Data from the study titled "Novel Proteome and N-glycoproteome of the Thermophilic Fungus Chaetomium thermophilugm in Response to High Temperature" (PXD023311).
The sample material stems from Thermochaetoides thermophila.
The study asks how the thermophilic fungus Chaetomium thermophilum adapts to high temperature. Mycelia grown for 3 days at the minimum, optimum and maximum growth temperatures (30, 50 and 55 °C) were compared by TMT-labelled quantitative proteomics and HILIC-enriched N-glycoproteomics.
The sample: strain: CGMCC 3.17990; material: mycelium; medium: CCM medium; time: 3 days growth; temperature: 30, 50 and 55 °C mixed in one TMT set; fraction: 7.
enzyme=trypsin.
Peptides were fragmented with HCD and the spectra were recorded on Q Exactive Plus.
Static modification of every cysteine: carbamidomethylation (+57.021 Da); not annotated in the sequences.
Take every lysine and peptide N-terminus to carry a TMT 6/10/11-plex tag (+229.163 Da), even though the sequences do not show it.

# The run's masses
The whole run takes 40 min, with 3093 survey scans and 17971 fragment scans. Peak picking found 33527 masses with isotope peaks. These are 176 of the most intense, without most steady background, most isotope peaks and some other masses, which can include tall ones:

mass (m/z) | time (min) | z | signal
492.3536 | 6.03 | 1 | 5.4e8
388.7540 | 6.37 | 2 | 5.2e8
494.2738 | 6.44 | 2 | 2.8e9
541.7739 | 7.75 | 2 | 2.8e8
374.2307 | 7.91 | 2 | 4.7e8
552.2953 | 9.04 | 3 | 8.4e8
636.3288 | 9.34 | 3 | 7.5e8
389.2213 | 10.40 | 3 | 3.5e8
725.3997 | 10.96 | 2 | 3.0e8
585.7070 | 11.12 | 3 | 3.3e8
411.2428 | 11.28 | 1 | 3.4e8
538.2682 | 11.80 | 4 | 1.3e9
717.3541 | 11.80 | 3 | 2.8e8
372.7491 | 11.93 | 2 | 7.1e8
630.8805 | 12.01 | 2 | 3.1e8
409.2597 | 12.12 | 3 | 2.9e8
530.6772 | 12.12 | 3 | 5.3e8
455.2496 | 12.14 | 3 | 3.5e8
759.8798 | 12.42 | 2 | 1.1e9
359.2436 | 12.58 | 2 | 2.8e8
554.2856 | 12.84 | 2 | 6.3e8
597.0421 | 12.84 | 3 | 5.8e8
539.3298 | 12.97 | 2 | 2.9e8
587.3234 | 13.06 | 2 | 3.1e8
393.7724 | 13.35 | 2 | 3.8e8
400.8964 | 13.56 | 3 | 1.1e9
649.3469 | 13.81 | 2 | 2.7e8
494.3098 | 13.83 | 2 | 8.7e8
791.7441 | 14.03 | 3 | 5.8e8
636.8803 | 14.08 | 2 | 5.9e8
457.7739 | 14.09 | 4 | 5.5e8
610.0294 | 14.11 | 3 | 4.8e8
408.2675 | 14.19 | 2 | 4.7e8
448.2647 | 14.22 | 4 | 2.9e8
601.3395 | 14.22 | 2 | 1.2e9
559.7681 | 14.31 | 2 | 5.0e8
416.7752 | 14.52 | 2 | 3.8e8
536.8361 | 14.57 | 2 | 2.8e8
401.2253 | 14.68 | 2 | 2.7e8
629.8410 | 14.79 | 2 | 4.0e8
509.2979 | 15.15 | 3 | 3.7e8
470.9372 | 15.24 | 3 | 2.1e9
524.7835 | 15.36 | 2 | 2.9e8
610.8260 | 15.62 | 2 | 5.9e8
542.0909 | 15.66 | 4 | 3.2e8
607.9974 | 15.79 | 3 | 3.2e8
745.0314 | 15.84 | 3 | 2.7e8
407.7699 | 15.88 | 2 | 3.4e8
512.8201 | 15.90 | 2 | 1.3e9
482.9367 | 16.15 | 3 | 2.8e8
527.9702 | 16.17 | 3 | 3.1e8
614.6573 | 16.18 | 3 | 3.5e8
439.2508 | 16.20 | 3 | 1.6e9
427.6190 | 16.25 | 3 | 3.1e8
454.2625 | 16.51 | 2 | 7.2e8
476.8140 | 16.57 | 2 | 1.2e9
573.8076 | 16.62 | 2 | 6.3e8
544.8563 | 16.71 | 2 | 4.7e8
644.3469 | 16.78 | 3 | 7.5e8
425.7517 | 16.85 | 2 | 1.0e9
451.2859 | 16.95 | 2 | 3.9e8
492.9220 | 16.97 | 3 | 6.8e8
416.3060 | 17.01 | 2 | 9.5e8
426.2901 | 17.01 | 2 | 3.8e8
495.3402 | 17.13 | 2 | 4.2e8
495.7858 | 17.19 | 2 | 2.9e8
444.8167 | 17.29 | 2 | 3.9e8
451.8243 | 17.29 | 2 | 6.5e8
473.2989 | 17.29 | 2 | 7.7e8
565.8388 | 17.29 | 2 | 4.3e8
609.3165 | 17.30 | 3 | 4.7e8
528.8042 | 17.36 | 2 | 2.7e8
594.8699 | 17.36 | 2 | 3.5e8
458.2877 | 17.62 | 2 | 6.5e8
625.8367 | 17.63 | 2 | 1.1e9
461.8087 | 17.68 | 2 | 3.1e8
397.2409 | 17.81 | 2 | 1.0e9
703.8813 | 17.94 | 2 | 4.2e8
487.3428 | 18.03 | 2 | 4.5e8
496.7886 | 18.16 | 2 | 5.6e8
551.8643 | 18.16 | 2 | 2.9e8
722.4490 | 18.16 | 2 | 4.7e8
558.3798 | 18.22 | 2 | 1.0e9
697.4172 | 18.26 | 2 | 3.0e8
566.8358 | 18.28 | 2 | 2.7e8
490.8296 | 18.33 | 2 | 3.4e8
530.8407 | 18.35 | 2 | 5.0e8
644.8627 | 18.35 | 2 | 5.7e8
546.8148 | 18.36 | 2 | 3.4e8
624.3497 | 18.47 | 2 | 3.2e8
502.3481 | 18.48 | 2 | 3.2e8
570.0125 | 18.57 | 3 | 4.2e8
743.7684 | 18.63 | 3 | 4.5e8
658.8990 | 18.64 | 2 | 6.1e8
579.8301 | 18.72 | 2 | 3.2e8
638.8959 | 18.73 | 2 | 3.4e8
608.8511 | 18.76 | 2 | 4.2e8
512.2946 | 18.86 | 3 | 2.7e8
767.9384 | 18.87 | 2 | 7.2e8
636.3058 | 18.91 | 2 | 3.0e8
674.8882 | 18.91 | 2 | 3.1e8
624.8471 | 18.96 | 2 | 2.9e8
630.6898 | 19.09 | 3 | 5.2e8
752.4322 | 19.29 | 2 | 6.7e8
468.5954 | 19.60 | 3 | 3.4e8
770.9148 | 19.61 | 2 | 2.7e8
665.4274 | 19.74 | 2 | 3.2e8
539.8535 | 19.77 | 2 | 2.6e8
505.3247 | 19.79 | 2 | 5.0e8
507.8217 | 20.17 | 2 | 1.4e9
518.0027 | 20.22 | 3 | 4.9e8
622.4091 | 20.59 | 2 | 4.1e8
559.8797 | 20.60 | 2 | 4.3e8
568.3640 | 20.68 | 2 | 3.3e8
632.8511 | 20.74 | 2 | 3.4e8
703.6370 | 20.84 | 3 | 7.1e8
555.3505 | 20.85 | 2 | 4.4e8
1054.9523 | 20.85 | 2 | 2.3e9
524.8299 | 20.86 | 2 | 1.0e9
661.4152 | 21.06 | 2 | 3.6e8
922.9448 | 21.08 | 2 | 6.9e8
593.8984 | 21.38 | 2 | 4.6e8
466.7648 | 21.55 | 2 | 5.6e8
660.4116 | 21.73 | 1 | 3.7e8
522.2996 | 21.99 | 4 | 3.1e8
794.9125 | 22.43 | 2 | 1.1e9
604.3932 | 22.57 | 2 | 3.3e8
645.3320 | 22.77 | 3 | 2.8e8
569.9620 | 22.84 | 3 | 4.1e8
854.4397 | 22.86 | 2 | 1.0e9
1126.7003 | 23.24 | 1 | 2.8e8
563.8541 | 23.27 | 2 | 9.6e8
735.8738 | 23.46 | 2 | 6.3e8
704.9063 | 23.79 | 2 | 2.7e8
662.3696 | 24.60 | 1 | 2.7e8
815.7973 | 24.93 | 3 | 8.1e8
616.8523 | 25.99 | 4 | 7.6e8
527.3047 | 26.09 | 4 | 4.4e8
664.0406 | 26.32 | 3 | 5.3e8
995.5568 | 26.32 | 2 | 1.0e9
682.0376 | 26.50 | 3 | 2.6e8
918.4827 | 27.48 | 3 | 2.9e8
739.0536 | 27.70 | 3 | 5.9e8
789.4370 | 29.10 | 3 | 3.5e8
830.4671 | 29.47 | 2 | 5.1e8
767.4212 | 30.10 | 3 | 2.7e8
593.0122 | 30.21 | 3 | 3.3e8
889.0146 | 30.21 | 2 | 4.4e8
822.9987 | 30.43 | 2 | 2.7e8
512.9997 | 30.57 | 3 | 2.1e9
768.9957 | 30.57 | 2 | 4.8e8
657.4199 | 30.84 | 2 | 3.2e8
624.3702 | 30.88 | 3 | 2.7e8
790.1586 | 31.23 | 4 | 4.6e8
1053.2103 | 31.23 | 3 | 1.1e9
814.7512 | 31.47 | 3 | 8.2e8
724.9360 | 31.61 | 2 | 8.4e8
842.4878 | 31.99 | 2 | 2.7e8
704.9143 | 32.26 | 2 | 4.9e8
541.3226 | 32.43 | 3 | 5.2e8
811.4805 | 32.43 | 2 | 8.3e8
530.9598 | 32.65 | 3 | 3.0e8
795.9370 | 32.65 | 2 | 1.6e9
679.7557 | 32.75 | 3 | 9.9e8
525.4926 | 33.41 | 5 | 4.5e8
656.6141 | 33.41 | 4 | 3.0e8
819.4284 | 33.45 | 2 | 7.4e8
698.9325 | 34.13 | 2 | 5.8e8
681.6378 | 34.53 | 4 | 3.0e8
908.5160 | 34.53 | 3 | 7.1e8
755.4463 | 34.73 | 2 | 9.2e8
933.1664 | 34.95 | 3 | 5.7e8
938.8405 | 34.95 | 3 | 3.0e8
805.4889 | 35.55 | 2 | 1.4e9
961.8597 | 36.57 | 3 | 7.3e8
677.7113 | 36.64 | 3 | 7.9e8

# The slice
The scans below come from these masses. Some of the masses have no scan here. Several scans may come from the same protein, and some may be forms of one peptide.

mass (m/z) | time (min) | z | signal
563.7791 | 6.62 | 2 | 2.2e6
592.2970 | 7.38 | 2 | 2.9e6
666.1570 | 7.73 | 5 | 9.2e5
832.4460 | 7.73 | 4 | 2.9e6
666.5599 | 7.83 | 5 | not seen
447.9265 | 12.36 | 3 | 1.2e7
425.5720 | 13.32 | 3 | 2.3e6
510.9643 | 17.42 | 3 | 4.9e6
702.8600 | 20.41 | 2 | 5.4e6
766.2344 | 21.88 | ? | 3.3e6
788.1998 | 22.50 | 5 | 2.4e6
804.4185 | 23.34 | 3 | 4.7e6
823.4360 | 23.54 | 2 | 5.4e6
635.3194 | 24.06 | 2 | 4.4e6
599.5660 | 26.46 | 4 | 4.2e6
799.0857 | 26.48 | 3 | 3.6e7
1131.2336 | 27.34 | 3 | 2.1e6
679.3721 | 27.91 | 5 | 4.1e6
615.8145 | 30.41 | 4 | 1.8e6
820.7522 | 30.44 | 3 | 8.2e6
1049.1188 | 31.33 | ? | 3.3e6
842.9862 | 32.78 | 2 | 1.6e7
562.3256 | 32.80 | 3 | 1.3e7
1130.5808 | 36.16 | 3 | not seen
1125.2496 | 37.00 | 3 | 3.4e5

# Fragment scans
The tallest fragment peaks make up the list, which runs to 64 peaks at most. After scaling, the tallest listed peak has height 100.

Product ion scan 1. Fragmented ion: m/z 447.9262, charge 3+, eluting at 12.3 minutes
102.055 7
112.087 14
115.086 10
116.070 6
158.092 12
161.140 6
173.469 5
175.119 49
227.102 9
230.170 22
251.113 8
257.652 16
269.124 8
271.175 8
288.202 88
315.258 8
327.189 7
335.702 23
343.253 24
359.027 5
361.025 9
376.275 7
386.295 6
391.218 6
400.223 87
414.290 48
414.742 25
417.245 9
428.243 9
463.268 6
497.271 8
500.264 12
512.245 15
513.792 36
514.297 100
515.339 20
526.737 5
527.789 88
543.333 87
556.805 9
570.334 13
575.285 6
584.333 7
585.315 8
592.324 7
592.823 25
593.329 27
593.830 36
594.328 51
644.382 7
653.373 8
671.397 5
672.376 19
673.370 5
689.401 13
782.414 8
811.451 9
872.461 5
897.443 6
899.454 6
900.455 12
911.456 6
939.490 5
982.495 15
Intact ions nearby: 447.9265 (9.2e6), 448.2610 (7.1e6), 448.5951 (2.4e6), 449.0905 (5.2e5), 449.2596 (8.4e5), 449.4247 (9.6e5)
Top hit: LAEERPEIR
Probability: 99%
Peak identities:
514.297 y4
288.202 y2
527.789 b7 2+
400.223 y6 2+
543.333 b3
175.119 y1
414.290 b2
414.742 b5 2+
343.253 b1
335.702 y5 2+
230.170 cleaved tag
515.339 a3
672.376 b4
257.652 y4 2+
982.495 y8-NH3
512.245 int EERP
112.087 imm. R-NH3
158.092 y1-NH3
500.264 y8 2+
417.245 y3
811.451 b5-NH3
227.102 int PE
653.373 y5-NH3
315.258 a1
497.271 y4-NH3
782.414 y6-NH3
271.175 y2-NH3
584.333 b8 2+
102.055 imm. E
644.382 a4
327.189 y5-NH3 2+
911.456 y7-NH3
386.295 a2
391.218 y6-H2O 2+
463.268 b6 2+

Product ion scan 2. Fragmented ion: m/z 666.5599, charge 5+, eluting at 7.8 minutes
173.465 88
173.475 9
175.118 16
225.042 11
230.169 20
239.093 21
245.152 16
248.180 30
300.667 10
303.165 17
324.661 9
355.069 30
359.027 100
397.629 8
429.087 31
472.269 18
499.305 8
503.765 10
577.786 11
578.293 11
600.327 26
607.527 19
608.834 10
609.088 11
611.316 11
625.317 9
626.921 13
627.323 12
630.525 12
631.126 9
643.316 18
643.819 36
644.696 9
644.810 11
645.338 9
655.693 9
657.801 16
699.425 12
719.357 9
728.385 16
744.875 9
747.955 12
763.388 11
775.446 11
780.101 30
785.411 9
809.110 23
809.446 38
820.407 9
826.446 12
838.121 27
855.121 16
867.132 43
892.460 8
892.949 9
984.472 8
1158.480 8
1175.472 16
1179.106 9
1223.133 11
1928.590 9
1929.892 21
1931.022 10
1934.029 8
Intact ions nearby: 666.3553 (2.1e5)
Top hit: NQQQSSSSSSRPSQNPPKPAPSSQK with an M+2 precursor
Probability: 90%
Peak identities:
867.132 y21 3+
809.446 y19 3+ iso1
780.101 y18 3+
838.121 y20 3+
600.327 b3
809.110 y19 3+
1929.892 b16
230.169 cleaved tag
472.269 b2
728.385 b4
747.955 y10 2+
699.425 y9 2+
775.446 y5

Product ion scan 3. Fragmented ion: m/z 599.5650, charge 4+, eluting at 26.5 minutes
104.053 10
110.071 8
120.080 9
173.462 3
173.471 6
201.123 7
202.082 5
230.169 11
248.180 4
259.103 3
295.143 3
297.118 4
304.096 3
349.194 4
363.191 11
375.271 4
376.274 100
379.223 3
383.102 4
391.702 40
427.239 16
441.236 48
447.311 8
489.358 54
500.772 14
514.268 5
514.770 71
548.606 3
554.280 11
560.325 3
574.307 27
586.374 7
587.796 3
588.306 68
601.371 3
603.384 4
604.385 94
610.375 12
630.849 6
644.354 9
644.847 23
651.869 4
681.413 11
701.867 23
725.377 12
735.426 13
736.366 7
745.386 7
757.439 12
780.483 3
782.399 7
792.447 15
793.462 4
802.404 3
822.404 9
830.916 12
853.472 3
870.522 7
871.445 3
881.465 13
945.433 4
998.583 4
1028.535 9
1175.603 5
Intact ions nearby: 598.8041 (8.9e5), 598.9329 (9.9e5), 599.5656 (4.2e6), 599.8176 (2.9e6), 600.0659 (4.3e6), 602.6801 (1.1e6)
Top hit: ETGAHGVFFLNSNGMDIK
Probability: 99%
Peak identities:
376.274 y1
604.385 y3
514.770 b8 2+
588.306 b9 2+
489.358 y2
441.236 b7 2+
391.702 b6 2+
701.867 b11 2+
644.847 b10 2+
792.447 y5
881.465 b7
735.426 y4
725.377 b5
830.916 b14 2+
230.169 cleaved tag
363.191 b5 2+
554.280 y8 2+
104.053 imm. M
822.404 b14-NH3 2+
1028.535 b8
120.080 imm. F
110.071 imm. H
782.399 b6
745.386 b12 2+
586.374 y3-H2O
202.082 int NS
1175.603 b9
945.433 b16-NH3 2+
853.472 a7
802.404 b13 2+
259.103 int SNG
295.143 int FF
304.096 int GMD

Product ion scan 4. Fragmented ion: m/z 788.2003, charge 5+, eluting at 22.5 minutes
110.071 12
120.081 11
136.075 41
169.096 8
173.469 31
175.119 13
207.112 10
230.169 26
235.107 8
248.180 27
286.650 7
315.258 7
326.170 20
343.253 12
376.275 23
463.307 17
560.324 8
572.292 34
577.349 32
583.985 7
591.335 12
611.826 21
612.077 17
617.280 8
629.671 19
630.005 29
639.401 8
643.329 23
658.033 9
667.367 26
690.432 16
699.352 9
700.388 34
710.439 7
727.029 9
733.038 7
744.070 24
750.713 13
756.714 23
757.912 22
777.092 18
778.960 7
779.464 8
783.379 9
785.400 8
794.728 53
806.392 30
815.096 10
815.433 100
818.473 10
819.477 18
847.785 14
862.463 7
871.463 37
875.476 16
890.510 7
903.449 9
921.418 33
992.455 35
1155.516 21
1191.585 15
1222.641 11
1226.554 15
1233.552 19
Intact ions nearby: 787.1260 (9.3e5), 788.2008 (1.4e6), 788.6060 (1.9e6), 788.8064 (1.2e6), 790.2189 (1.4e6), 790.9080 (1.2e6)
Top hit: FVDHLHGNKQDHIVMVDPAVAYADYAPYHR
Probability: 99%
Peak identities:
815.433 b17 3+
136.075 imm. Y
871.463 b19 3+
992.455 y8
700.388 b14 3+
572.292 y4
921.418 y7
806.392 y6
630.005 b12 3+ iso1
667.367 b13 3+
230.169 cleaved tag
744.070 b15 3+
643.329 y5
1155.516 y9
629.671 b12 3+
777.092 b16 3+
875.476 b11 2+
1226.554 y10
847.785 b18 3+
175.119 y1
591.335 b3
110.071 imm. H
120.081 imm. F
1222.641 b17 2+
207.112 int AY-CO
235.107 int AY
169.096 int PA
583.985 b11 3+
286.650 y4 2+

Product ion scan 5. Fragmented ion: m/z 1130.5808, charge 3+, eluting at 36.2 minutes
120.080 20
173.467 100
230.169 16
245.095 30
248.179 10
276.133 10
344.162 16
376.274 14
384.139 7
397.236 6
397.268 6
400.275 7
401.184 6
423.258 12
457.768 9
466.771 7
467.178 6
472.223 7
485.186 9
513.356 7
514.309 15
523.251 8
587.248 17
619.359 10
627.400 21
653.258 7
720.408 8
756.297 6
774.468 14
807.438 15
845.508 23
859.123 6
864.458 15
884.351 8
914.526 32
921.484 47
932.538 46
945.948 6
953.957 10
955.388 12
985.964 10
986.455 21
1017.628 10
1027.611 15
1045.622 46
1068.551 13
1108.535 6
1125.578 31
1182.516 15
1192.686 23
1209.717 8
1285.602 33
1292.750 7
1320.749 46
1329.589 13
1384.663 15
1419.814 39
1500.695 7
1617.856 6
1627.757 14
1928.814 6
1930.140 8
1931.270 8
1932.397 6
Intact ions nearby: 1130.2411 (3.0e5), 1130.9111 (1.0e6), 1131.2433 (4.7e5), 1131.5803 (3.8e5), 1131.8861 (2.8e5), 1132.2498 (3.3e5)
Top hit: GILNFASIFQVPM(ox)VGADVCGFGGSTNEK
Probability: 99%
Peak identities:
921.484 y7
1320.749 b10
932.538 b7
1045.622 b8
1419.814 b11
1285.602 y10
914.526 b7-H2O
1125.578 y9
245.095 int PM(ox)
845.508 b6
1192.686 b9
627.400 b4
120.080 imm. F
587.248 int PM(ox)VGAD
344.162 int VPM(ox)
230.169 cleaved tag
1384.663 y11
1027.611 b8-H2O
864.458 y6
807.438 y5
376.274 y1
1627.757 y14
774.468 b5
1068.551 y8
985.964 y17 2+
619.359 y3
276.133 int FQ
953.957 y17-CH4SO 2+
1017.628 a8
720.408 y4
472.223 int QVPM(ox)
1292.750 a10
513.356 b3
400.275 b2
1108.535 y9-NH3
401.184 int PM(ox)VG

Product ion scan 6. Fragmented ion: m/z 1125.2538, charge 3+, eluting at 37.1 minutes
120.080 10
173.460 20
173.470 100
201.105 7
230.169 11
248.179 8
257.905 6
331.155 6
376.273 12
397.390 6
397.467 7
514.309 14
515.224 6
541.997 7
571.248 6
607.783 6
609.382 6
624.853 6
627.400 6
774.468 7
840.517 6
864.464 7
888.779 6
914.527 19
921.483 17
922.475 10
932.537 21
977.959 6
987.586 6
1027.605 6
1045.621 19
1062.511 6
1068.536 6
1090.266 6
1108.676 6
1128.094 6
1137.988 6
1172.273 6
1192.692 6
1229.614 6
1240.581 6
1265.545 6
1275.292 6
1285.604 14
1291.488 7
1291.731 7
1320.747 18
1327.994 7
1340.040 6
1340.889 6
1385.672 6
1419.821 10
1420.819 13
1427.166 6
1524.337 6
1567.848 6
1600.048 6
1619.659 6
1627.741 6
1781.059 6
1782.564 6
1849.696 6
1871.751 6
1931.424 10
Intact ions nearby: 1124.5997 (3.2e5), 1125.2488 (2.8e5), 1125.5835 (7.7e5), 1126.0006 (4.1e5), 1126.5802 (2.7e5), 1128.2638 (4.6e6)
Against scan 5, the neutral mass is about 15.98 Da lighter. Shared peaks include scan 5's b10, b11, y1, y6, y7, y8, y10 and y14. Shifted by that mass, divided by the ion's charge: scan 5's y17 2+ to 977.959.
Top hit: GILNFASIFQVPMVGADVCGFGGSTNEK
Probability: 90%
Peak identities:
932.537 b7
914.527 b7-H2O
1045.621 b8
1320.747 b10
921.483 y7
1285.604 y10
1420.819 b11 iso1
376.273 y1
230.169 cleaved tag
1419.821 b11
120.080 imm. F
864.464 y6
774.468 b5
1068.536 y8
571.248 int PMVGAD
1627.741 y14
627.400 b4
1027.605 b8-H2O
977.959 y17 2+
1192.692 b9
609.382 b4-H2O

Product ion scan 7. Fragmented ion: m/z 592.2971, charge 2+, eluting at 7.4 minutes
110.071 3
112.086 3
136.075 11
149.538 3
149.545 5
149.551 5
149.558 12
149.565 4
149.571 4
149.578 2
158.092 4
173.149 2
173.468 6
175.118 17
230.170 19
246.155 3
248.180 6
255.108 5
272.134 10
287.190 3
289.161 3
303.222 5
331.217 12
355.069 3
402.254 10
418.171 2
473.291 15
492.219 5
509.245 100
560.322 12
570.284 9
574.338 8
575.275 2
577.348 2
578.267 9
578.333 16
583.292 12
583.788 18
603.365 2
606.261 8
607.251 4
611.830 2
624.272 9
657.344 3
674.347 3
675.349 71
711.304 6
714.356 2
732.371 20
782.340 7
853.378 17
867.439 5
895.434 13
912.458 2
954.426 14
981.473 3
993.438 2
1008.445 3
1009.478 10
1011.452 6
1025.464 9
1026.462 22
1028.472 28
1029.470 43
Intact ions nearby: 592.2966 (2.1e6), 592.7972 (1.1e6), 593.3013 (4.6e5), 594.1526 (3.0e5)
Top hit: TAASN(deam)GYNR
Probability: 99%
Peak identities:
509.245 y4
675.349 b5
732.371 b6
230.170 cleaved tag
583.788 precursor-NH3 2+
175.118 y1
853.378 y8
473.291 b3
895.434 b7
331.217 b1
560.322 b4
583.292 precursor-H2O 2+
136.075 imm. Y
1009.478 b8
402.254 b2
272.134 y2-NH3
624.272 y5
782.340 y7
711.304 y6
303.222 a1
492.219 y4-NH3
867.439 a7
607.251 y5-NH3
158.092 y1-NH3
657.344 b5-H2O
112.086 imm. R-NH3
289.161 y2
714.356 b6-H2O

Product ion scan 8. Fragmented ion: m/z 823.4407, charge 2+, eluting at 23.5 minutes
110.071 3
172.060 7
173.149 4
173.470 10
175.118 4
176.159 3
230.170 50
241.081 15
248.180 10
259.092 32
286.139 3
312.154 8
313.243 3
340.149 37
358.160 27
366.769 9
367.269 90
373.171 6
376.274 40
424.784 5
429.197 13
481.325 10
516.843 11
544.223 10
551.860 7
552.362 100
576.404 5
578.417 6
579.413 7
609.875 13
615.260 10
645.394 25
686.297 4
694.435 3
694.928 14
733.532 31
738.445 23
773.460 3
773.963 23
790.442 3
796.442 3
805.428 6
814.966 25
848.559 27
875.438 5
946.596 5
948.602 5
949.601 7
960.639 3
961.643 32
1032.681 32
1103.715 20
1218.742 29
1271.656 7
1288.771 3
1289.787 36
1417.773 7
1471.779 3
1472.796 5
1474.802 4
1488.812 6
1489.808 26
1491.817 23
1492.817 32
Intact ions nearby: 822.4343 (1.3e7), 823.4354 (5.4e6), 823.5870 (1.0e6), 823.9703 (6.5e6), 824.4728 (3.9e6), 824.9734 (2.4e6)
Top hit: unknown

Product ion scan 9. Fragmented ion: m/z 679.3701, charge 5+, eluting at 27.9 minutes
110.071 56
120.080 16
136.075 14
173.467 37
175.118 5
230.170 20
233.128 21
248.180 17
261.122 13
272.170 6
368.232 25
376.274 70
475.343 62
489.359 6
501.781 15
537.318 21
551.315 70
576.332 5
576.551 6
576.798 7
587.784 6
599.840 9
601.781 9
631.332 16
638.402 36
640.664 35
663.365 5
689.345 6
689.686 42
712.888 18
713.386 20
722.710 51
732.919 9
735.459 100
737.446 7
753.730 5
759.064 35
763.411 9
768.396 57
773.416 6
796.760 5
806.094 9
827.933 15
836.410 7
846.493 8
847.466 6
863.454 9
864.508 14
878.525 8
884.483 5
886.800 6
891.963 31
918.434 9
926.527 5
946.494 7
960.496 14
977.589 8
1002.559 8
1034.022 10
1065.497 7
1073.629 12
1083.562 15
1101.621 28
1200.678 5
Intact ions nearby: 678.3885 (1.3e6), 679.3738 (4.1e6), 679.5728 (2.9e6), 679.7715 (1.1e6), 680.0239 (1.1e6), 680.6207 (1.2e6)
Top hit: YRPEGLGVPPETEAGHFVHILEPYVK
Probability: 99%
Peak identities:
735.459 y4
376.274 y1
551.315 b8 2+
475.343 y2
768.396 b19 3+
110.071 imm. H
722.710 b18 3+
689.686 b17 3+
638.402 y3
640.664 b16 3+
891.963 b15 2+
1101.621 b8
368.232 y4 2+
233.128 int PY-CO
713.386 b11 2+ iso1
230.170 cleaved tag
712.888 b11 2+
120.080 imm. F
827.933 b13 2+
501.781 b7 2+
1083.562 b18 2+
864.508 y5
136.075 imm. Y
960.496 b16 2+
261.122 int PY
1073.629 a8
1034.022 b17 2+
599.840 b9 2+
763.411 b12 2+
863.454 b14 2+
806.094 b20 3+
846.493 y5-H2O
1002.559 b7
977.589 y6
886.800 b22 3+
847.466 y5-NH3

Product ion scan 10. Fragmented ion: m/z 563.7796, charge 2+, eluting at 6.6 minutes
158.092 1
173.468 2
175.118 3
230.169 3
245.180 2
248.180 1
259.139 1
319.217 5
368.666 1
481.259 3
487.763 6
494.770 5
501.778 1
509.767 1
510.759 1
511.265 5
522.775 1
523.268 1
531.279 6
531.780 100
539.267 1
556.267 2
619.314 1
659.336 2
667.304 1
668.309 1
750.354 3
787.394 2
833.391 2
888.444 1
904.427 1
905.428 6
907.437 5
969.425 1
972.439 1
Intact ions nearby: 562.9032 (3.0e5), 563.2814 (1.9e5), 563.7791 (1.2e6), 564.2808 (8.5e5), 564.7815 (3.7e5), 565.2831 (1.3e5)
Top hit: M(ox)MSQQTR
Probability: 70%
Competing matches: none of these (confidence 30%)
Peak identities:
531.780 precursor-CH4SO 2+
531.279 b3-CH4SO
230.169 cleaved tag
175.118 y1
750.354 y6
787.394 b5-CH4SO
833.391 b5-H2O
659.336 b4-CH4SO
259.139 y2-NH3
888.444 b6-CH4SO
158.092 y1-NH3
619.314 y5

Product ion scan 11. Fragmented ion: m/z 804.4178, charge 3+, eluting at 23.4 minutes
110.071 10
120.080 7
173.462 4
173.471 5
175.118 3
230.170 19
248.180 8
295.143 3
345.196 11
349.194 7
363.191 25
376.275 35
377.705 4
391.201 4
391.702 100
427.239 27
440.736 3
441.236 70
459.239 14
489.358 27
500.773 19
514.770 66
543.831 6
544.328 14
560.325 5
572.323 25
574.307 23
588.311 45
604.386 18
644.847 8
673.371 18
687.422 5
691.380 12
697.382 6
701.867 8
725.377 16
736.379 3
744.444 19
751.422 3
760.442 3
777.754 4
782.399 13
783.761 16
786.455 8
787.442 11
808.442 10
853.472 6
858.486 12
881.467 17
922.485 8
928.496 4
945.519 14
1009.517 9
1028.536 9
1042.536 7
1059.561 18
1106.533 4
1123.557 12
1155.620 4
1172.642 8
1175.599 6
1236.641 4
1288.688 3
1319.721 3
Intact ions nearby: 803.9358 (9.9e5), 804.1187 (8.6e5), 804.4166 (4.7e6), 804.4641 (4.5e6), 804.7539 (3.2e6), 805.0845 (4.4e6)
Against scan 3, this peptide measures about 16.00 Da heavier. Recurring here: that scan's b8, b8 2+, b9, b10 2+, b11 2+, y1, y2 and y3. Moved by the same mass: that scan's y4 to 751.422, y5 to 808.442.
Top hit: ETGAHGVFFLNSNGM(ox)DIK
Probability: 99%
Peak identities:
391.702 b6 2+
441.236 b7 2+
514.770 b8 2+
376.275 y1
489.358 y2
363.191 b5 2+
230.170 cleaved tag
744.444 y5-CH4SO
604.386 y3
1059.561 y8-CH4SO
881.467 b7
725.377 b5
945.519 y7-CH4SO
782.399 b6
1123.557 y8
858.486 y6-CH4SO
808.442 y5
110.071 imm. H
1009.517 y7
1028.536 b8
922.485 y6
1172.642 y9-CH4SO
701.867 b11 2+
644.847 b10 2+
120.080 imm. F
1175.599 b9
697.382 a5
853.472 a7
687.422 y4-CH4SO
1236.641 y9
1106.533 y8-NH3
1319.721 y10-CH4SO
1288.688 b10
736.379 b12-H2O 2+
295.143 int FF
751.422 y4

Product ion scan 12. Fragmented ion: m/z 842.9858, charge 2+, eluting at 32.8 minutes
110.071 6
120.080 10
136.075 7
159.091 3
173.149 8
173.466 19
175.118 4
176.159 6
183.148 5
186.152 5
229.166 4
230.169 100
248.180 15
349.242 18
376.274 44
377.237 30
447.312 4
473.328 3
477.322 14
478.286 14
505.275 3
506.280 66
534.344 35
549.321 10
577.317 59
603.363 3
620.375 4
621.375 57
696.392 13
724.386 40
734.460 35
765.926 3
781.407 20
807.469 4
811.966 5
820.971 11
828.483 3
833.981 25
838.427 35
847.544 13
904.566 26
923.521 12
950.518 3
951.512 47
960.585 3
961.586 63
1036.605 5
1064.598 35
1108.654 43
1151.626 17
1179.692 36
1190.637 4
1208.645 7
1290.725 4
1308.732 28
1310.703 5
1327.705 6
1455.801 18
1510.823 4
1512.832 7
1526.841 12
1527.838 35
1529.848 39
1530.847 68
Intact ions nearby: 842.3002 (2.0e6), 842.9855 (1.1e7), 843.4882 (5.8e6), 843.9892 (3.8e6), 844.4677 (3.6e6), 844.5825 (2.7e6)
Top hit: FEAFGGLLSGTK
Probability: 99%
Peak identities:
230.169 cleaved tag
506.280 b2
961.586 y8
577.317 b3
621.375 y4
951.512 b7
376.274 y1
1108.654 y9
724.386 b4
1179.692 y10
534.344 y3
838.427 b6
734.460 y5
1064.598 b8
377.237 b1
1308.732 y11
904.566 y7
833.981 precursor-H2O 2+
781.407 b5
349.242 a1
1151.626 b9
477.322 y2
478.286 a2
696.392 a4
847.544 y6
923.521 a7
549.321 a3
120.080 imm. F
1208.645 b10
1036.605 a8
1190.637 b10-H2O
1290.725 y11-H2O
603.363 y4-H2O

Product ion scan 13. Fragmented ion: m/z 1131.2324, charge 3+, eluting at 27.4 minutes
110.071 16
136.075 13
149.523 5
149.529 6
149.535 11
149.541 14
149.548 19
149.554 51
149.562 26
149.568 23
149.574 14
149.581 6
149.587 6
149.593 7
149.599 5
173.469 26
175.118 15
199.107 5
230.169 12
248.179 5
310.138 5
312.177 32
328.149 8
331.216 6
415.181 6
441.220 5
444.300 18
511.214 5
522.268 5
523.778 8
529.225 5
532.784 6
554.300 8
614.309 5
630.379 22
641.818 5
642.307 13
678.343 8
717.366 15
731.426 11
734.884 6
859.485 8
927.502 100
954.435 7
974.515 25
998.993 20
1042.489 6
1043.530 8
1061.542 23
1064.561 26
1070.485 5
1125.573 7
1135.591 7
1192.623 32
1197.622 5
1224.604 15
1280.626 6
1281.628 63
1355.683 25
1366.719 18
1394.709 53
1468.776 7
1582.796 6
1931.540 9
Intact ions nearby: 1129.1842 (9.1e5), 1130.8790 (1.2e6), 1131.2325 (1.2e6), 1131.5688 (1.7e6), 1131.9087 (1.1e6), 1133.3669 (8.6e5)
Top hit: TLWTQDSYGIPTESNLYGAHPIYLEHR with an M+1 precursor
Probability: 98%
Peak identities:
927.502 y7
1281.628 b9
1394.709 b10
312.177 y2
1192.623 y10
1064.561 y8
1355.683 y11
974.515 b6
1061.542 b7
630.379 b3
998.993 y17 2+
1366.719 a10
444.300 b2
110.071 imm. H
1224.604 b8
717.366 y5
175.118 y1
136.075 imm. Y
642.307 int PTESNL
230.169 cleaved tag
731.426 b4
1043.530 b7-H2O
554.300 y4
859.485 b5
328.149 int PTE
678.343 y11 2+
523.778 y8-H2O 2+
1135.591 y9
1468.776 y12
532.784 y8 2+
1582.796 y13
415.181 int PTES
331.216 b1
734.884 y12 2+
199.107 int PT
310.138 int PTE-H2O
529.225 int PTESN
441.220 y3

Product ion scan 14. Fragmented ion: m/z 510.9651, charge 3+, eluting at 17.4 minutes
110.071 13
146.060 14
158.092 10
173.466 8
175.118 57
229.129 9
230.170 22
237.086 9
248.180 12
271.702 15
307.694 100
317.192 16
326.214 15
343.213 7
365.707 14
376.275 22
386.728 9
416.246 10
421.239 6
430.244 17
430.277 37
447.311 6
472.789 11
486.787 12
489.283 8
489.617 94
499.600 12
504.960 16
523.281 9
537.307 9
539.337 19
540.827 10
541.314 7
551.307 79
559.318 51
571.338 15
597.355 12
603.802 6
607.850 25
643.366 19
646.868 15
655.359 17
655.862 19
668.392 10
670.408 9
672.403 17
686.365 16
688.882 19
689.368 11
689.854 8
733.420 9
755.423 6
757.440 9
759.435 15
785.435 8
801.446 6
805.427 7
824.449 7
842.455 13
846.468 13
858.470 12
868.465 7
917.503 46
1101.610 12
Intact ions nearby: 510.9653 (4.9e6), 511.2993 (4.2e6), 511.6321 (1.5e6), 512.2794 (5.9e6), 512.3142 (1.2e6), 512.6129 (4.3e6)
Top hit: RIDASSIEIAAR
Probability: 99%
Peak identities:
307.694 b3 2+
551.307 b8 2+
175.118 y1
559.318 y5
917.503 y9
430.277 y4
607.850 b9 2+
230.170 cleaved tag
643.366 b10 2+
672.403 y6
430.244 b6 2+
317.192 y3
504.960 precursor-H2O 3+
759.435 y7
842.455 b6-NH3
846.468 y8
1101.610 b8
597.355 b3-NH3
486.787 b7 2+
668.392 b4-NH3
158.092 y1-NH3
229.129 y2-NH3
386.728 b5 2+
541.314 y5-H2O
343.213 b4 2+
421.239 b6-H2O 2+
755.423 b5-NH3

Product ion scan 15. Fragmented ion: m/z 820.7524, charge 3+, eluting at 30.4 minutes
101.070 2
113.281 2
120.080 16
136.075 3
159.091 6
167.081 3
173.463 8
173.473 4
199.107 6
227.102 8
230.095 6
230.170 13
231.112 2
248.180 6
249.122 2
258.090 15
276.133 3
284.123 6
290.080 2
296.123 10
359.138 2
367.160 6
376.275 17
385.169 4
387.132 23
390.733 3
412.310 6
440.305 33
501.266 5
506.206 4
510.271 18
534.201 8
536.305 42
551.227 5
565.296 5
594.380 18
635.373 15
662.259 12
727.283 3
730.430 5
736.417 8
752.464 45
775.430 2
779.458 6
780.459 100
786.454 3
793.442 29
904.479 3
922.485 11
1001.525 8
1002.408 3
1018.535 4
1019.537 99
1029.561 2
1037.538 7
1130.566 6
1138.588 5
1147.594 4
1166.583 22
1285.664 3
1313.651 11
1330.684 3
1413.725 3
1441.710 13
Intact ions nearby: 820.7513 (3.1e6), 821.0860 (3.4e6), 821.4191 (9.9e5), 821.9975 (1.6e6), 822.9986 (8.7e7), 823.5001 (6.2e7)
Top hit: PLPGWPCEFQPEGTVCK
Probability: 99%
Peak identities:
780.459 b5
1019.537 y7
752.464 a5
536.305 y2
440.305 b2
793.442 y5
387.132 int PCE
1166.583 b8
594.380 b4
510.271 y7 2+
376.275 y1
120.080 imm. F
635.373 y3
258.090 int PC
230.170 cleaved tag
1441.710 b10
662.259 int PCEFQ
1313.651 b9
922.485 y6
227.102 int PE
736.417 y4
1001.525 y7-H2O
534.201 int PCEF
1037.538 b7
1130.566 y8-NH3
199.107 int PE-CO
284.123 int PEG
159.091 imm. W
412.310 a2
230.095 int PC-CO
565.296 y8-H2O 2+
501.266 y7-H2O 2+
1138.588 a8
1147.594 y8
385.169 int PEGT
1285.664 a9
276.133 int FQ
727.283 int PGWPCE
904.479 y6-H2O
101.070 imm. Q
775.430 y5-H2O
290.080 int CE

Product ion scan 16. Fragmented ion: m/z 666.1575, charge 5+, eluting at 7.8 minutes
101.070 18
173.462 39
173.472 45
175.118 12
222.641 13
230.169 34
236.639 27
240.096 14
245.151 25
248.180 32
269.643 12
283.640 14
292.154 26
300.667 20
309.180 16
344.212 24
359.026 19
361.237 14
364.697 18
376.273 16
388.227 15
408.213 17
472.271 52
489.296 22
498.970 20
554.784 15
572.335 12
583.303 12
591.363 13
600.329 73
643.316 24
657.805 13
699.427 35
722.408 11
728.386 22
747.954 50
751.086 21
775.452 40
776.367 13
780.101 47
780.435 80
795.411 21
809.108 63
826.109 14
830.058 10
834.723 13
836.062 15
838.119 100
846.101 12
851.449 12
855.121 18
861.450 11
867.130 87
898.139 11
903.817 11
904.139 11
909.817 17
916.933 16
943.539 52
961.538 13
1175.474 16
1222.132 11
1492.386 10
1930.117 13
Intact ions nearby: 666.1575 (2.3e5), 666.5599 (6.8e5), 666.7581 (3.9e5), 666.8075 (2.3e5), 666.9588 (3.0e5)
Top hit: NQQQSSSSSSRPSQNPPKPAPSSQK
Probability: 99%
Peak identities:
838.119 y20 3+
867.130 y21 3+
780.435 y18 3+ iso1
600.329 b3
809.108 y19 3+
943.539 y7
472.271 b2
747.954 y10 2+
780.101 y18 3+
775.452 y5
699.427 y9 2+
230.169 cleaved tag
344.212 b1
728.386 b4
751.086 y17 3+
795.411 b18 3+
498.970 y10 3+
101.070 imm. Q
909.817 y22 3+
916.933 b15 2+
376.273 y1
388.227 y5 2+
591.363 y3
583.303 b3-NH3
572.335 a3
851.449 b20 3+

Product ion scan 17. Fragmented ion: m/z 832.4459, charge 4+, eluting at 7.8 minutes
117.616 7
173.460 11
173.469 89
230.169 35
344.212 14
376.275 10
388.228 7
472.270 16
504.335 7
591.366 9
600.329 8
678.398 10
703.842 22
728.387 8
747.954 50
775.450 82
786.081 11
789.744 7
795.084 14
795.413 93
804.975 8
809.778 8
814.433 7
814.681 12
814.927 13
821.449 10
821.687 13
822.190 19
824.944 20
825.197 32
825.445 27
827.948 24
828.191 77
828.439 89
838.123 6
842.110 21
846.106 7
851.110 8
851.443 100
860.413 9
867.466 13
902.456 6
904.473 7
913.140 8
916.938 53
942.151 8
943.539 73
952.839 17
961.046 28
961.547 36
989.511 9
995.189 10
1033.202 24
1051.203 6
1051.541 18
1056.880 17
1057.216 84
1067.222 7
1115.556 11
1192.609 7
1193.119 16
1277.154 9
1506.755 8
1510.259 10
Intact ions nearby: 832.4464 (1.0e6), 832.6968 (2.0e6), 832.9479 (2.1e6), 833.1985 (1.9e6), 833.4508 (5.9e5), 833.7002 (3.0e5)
The same neutral mass as scan 16, at another charge and at about the same time. Shared peaks include that scan's b20 3+, y1, y3, y5, y5 2+, y7, y10 2+ and y20 3+.
Top hit: NQQQSSSSSSRPSQNPPKPAPSSQK
Probability: 99%
Peak identities:
851.443 b20 3+
795.413 b18 3+
828.439 precursor-NH3 4+ iso1
775.450 y5
828.191 precursor-NH3 4+
943.539 y7
916.938 b15 2+
747.954 y10 2+
961.547 y14 2+ iso1
230.169 cleaved tag
961.046 y14 2+
827.948 precursor-H2O 4+
703.842 b11 2+
472.270 b2
1193.119 b18 2+ iso1
344.212 b1
678.398 y4
995.189 y24 3+
376.275 y1
591.366 y3
728.387 b4
804.975 y11 2+
600.329 b3
1192.609 b18 2+
388.228 y5 2+
504.335 y2
902.456 b6
838.123 y20 3+

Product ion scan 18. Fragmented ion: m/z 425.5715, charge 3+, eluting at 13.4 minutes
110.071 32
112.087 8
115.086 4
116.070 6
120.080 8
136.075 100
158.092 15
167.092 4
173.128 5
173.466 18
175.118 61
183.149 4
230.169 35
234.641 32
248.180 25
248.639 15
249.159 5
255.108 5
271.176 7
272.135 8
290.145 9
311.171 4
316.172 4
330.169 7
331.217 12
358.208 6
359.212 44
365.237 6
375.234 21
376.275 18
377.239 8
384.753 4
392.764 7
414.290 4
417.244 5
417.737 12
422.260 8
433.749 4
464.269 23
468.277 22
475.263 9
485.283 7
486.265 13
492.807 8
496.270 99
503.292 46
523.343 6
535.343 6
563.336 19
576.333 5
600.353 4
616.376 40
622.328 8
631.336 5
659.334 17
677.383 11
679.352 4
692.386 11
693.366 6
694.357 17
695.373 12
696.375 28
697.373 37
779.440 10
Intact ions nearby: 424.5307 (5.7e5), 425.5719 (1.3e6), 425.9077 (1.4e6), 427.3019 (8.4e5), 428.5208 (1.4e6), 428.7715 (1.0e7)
Top hit: EHYLQSIR
Probability: 99%
Peak identities:
136.075 imm. Y
496.270 b2
175.118 y1
503.292 y4
359.212 b1
616.376 y5
230.169 cleaved tag
110.071 imm. H
468.277 a2
375.234 y3
659.334 b3
248.639 b2 2+
158.092 y1-NH3
486.265 y4-NH3
331.217 a1
779.440 y6
112.087 imm. R-NH3
330.169 b3 2+
271.176 y2-NH3
485.283 y4-H2O
358.208 y3-NH3
631.336 a3

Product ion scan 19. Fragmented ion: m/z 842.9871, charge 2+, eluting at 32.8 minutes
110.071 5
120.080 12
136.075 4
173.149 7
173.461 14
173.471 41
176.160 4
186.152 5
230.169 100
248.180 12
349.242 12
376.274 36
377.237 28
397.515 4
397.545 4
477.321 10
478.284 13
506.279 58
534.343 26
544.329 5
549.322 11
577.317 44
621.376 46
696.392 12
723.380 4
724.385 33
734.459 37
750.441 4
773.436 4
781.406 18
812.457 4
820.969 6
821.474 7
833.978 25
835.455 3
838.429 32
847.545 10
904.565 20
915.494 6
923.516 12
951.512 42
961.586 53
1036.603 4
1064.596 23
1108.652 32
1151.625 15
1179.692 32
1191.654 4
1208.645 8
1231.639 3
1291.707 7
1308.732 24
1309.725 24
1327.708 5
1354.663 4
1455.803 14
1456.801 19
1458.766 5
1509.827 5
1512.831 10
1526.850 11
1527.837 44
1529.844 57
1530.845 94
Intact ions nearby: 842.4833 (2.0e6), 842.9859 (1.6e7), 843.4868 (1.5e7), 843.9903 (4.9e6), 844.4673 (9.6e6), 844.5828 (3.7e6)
The same precursor as scan 12 and at about the same time. The peaks in common include scan 12's y4, y5, y6, y7, y8, y9, y10 and y11.
Top hit: FEAFGGLLSGTK
Probability: 99%
Peak identities:
230.169 cleaved tag
506.279 b2
961.586 y8
621.376 y4
577.317 b3
951.512 b7
734.459 y5
376.274 y1
724.385 b4
1108.652 y9
838.429 b6
1179.692 y10
377.237 b1
534.343 y3
833.978 precursor-H2O 2+
1309.725 y11 iso1
1308.732 y11
1064.596 b8
904.565 y7
781.406 b5
1151.625 b9
478.284 a2
696.392 a4
120.080 imm. F
349.242 a1
923.516 a7
549.322 a3
477.321 y2
847.545 y6
1208.645 b10
1036.603 a8

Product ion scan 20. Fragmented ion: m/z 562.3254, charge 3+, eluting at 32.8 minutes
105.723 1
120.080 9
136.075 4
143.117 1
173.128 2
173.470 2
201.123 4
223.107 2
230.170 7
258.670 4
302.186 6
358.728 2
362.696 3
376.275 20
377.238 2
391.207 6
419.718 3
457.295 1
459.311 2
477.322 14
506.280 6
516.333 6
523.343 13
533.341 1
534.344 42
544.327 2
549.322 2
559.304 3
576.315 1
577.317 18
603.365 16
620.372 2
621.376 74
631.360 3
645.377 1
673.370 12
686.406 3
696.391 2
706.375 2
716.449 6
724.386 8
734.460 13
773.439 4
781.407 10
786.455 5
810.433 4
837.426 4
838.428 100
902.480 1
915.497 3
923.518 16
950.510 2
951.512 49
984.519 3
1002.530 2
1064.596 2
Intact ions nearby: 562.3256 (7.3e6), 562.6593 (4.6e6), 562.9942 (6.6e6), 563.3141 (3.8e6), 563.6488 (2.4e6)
Same neutral mass as scan 12, in a different charge state and at about the same time. The peaks in common include that scan's b6, b7, b8, y1, y2, y3, y4 and y5.
Top hit: FEAFGGLLSGTK
Probability: 99%
Peak identities:
838.428 b6
621.376 y4
951.512 b7
534.344 y3
376.275 y1
577.317 b3
923.518 a7
603.365 y4-H2O
477.322 y2
734.460 y5
781.407 b5
120.080 imm. F
724.386 b4
230.170 cleaved tag
302.186 y4-H2O 2+
516.333 y3-H2O
506.280 b2
716.449 y5-H2O
258.670 y3-H2O 2+
810.433 a6
201.123 int LS
559.304 b3-H2O
706.375 b4-H2O
1064.596 b8
173.128 int LS-CO
377.238 b1
696.391 a4
358.728 y5-H2O 2+
459.311 y2-H2O
549.322 a3

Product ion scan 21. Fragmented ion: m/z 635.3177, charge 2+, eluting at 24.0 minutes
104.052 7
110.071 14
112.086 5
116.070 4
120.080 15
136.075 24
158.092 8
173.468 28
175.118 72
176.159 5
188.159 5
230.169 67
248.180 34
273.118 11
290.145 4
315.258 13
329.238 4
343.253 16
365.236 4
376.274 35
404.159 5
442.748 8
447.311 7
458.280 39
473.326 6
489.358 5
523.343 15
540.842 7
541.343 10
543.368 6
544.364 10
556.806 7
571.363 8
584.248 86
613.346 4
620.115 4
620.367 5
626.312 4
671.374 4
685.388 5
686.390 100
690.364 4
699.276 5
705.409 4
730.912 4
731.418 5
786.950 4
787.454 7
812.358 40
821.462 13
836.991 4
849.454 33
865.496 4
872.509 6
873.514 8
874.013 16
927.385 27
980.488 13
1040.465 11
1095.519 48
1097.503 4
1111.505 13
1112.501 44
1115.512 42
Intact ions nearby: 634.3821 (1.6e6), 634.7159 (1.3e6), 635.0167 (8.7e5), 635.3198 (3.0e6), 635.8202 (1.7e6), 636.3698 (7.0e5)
Top hit: IDIDYMDR
Probability: 99%
Peak identities:
686.390 b4
584.248 y4
175.118 y1
230.169 cleaved tag
1095.519 b7
812.358 y6
458.280 b2
849.454 b5
927.385 y7
136.075 imm. Y
343.253 b1
315.258 a1
821.462 a5
980.488 b6
273.118 y2-NH3
158.092 y1-NH3
571.363 b3
104.052 imm. M
543.368 a3
699.276 y5
404.159 y3-NH3
112.086 imm. R-NH3
290.145 y2
626.312 precursor-H2O 2+

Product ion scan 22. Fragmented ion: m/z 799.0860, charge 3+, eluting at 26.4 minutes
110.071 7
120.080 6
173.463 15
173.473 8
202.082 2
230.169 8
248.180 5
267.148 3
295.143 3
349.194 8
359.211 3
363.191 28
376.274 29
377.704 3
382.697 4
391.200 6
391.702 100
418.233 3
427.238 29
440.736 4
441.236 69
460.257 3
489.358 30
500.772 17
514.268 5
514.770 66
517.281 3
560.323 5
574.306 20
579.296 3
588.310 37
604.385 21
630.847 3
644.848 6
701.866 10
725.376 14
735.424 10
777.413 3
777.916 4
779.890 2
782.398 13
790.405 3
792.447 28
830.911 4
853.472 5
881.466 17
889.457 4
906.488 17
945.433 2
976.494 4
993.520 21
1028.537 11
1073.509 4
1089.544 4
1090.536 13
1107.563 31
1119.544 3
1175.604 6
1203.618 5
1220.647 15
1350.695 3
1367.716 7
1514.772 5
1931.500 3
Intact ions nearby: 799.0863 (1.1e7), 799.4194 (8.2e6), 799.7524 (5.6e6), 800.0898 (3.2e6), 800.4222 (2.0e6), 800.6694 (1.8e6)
The same neutral mass as scan 3, in a different charge state and at about the same time. Recurring here: scan 3's b10 2+, b11 2+, b14 2+, y1, y2, y3, y4 and y5.
Top hit: ETGAHGVFFLNSNGMDIK
Probability: 99%
Peak identities:
391.702 b6 2+
441.236 b7 2+
514.770 b8 2+
1107.563 y8
489.358 y2
376.274 y1
792.447 y5
363.191 b5 2+
604.385 y3
993.520 y7
906.488 y6
881.466 b7
1220.647 y9
725.376 b5
782.398 b6
1090.536 y8-NH3
1028.537 b8
701.866 b11 2+
735.424 y4
230.169 cleaved tag
110.071 imm. H
1367.716 y10
644.848 b10 2+
1175.604 b9
120.080 imm. F
1203.618 y9-NH3
853.472 a7
1514.772 y11
830.911 b14 2+
976.494 y7-NH3
889.457 y6-NH3
1089.544 y8-H2O
382.697 b6-H2O 2+
359.211 b1
517.281 b3
579.296 b9-H2O 2+
295.143 int FF
267.148 int FF-CO
460.257 b2
1350.695 y10-NH3
945.433 b16-NH3 2+
202.082 int NS

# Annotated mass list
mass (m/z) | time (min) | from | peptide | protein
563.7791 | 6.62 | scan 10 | M(ox)MSQQTR (uncertain) | Probable alpha/beta-glucosidase agdC (G0SD45), if the peptide is right
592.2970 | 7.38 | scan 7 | TAASN(deam)GYNR | Trehalase (G0SE50)
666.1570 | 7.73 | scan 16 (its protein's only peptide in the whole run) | NQQQSSSSSSRPSQNPPKPAPSSQK | Putative signal recognition particle protein (G0RYJ0) (rests on one peptide)
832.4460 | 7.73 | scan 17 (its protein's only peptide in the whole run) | NQQQSSSSSSRPSQNPPKPAPSSQK | Putative signal recognition particle protein (G0RYJ0) (rests on one peptide)
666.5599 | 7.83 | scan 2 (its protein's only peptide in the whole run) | NQQQSSSSSSRPSQNPPKPAPSSQK with an M+2 precursor | Putative signal recognition particle protein (G0RYJ0) (rests on one peptide)
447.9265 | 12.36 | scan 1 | LAEERPEIR | Trehalase (G0SE50)
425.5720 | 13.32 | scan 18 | EHYLQSIR | Probable alpha/beta-glucosidase agdC (G0SD45)
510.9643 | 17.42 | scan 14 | RIDASSIEIAAR | Trehalase (G0SE50)
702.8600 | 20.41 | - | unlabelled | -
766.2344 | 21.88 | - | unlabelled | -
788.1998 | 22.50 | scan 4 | FVDHLHGNKQDHIVMVDPAVAYADYAPYHR | Probable alpha/beta-glucosidase agdC (G0SD45)
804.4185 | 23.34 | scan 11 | ETGAHGVFFLNSNGM(ox)DIK | Probable alpha/beta-glucosidase agdC (G0SD45)
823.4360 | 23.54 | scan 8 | unlabelled | -
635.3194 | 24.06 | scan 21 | IDIDYMDR | Probable alpha/beta-glucosidase agdC (G0SD45)
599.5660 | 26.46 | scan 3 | ETGAHGVFFLNSNGMDIK | Probable alpha/beta-glucosidase agdC (G0SD45)
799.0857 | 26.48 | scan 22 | ETGAHGVFFLNSNGMDIK | Probable alpha/beta-glucosidase agdC (G0SD45)
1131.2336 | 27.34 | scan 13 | TLWTQDSYGIPTESNLYGAHPIYLEHR with an M+1 precursor | Probable alpha/beta-glucosidase agdC (G0SD45)
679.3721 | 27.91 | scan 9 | YRPEGLGVPPETEAGHFVHILEPYVK | Trehalase (G0SE50)
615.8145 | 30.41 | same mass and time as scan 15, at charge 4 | PLPGWPCEFQPEGTVCK | Probable alpha/beta-glucosidase agdC (G0SD45)
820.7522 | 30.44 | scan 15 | PLPGWPCEFQPEGTVCK | Probable alpha/beta-glucosidase agdC (G0SD45)
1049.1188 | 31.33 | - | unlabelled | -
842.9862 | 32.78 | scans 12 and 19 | FEAFGGLLSGTK | Trehalase (G0SE50)
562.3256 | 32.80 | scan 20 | FEAFGGLLSGTK | Trehalase (G0SE50)
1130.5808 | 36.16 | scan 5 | GILNFASIFQVPM(ox)VGADVCGFGGSTNEK | Probable alpha/beta-glucosidase agdC (G0SD45)
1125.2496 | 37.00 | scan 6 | GILNFASIFQVPMVGADVCGFGGSTNEK | Probable alpha/beta-glucosidase agdC (G0SD45)

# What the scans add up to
- Scans 1, 7, 9, 12, 14, 19 and 20: 5 peptides of Trehalase (CTHT_0062430, G0SE50, Chaetomium thermophilum). These scans cover residues 133-141, 198-209, 238-246, 409-434 and 601-612 of its 756 residues.
- Scans 3, 4, 5, 6, 11, 13, 15, 18, 21 and 22: 7 peptides of Probable alpha/beta-glucosidase agdC (CTHT_0050770, G0SD45, Chaetomium thermophilum). These scans cover residues 191-235, 320-327, 346-375, 473-489 and 626-661 of its 926 residues. Scan 10 may belong here too.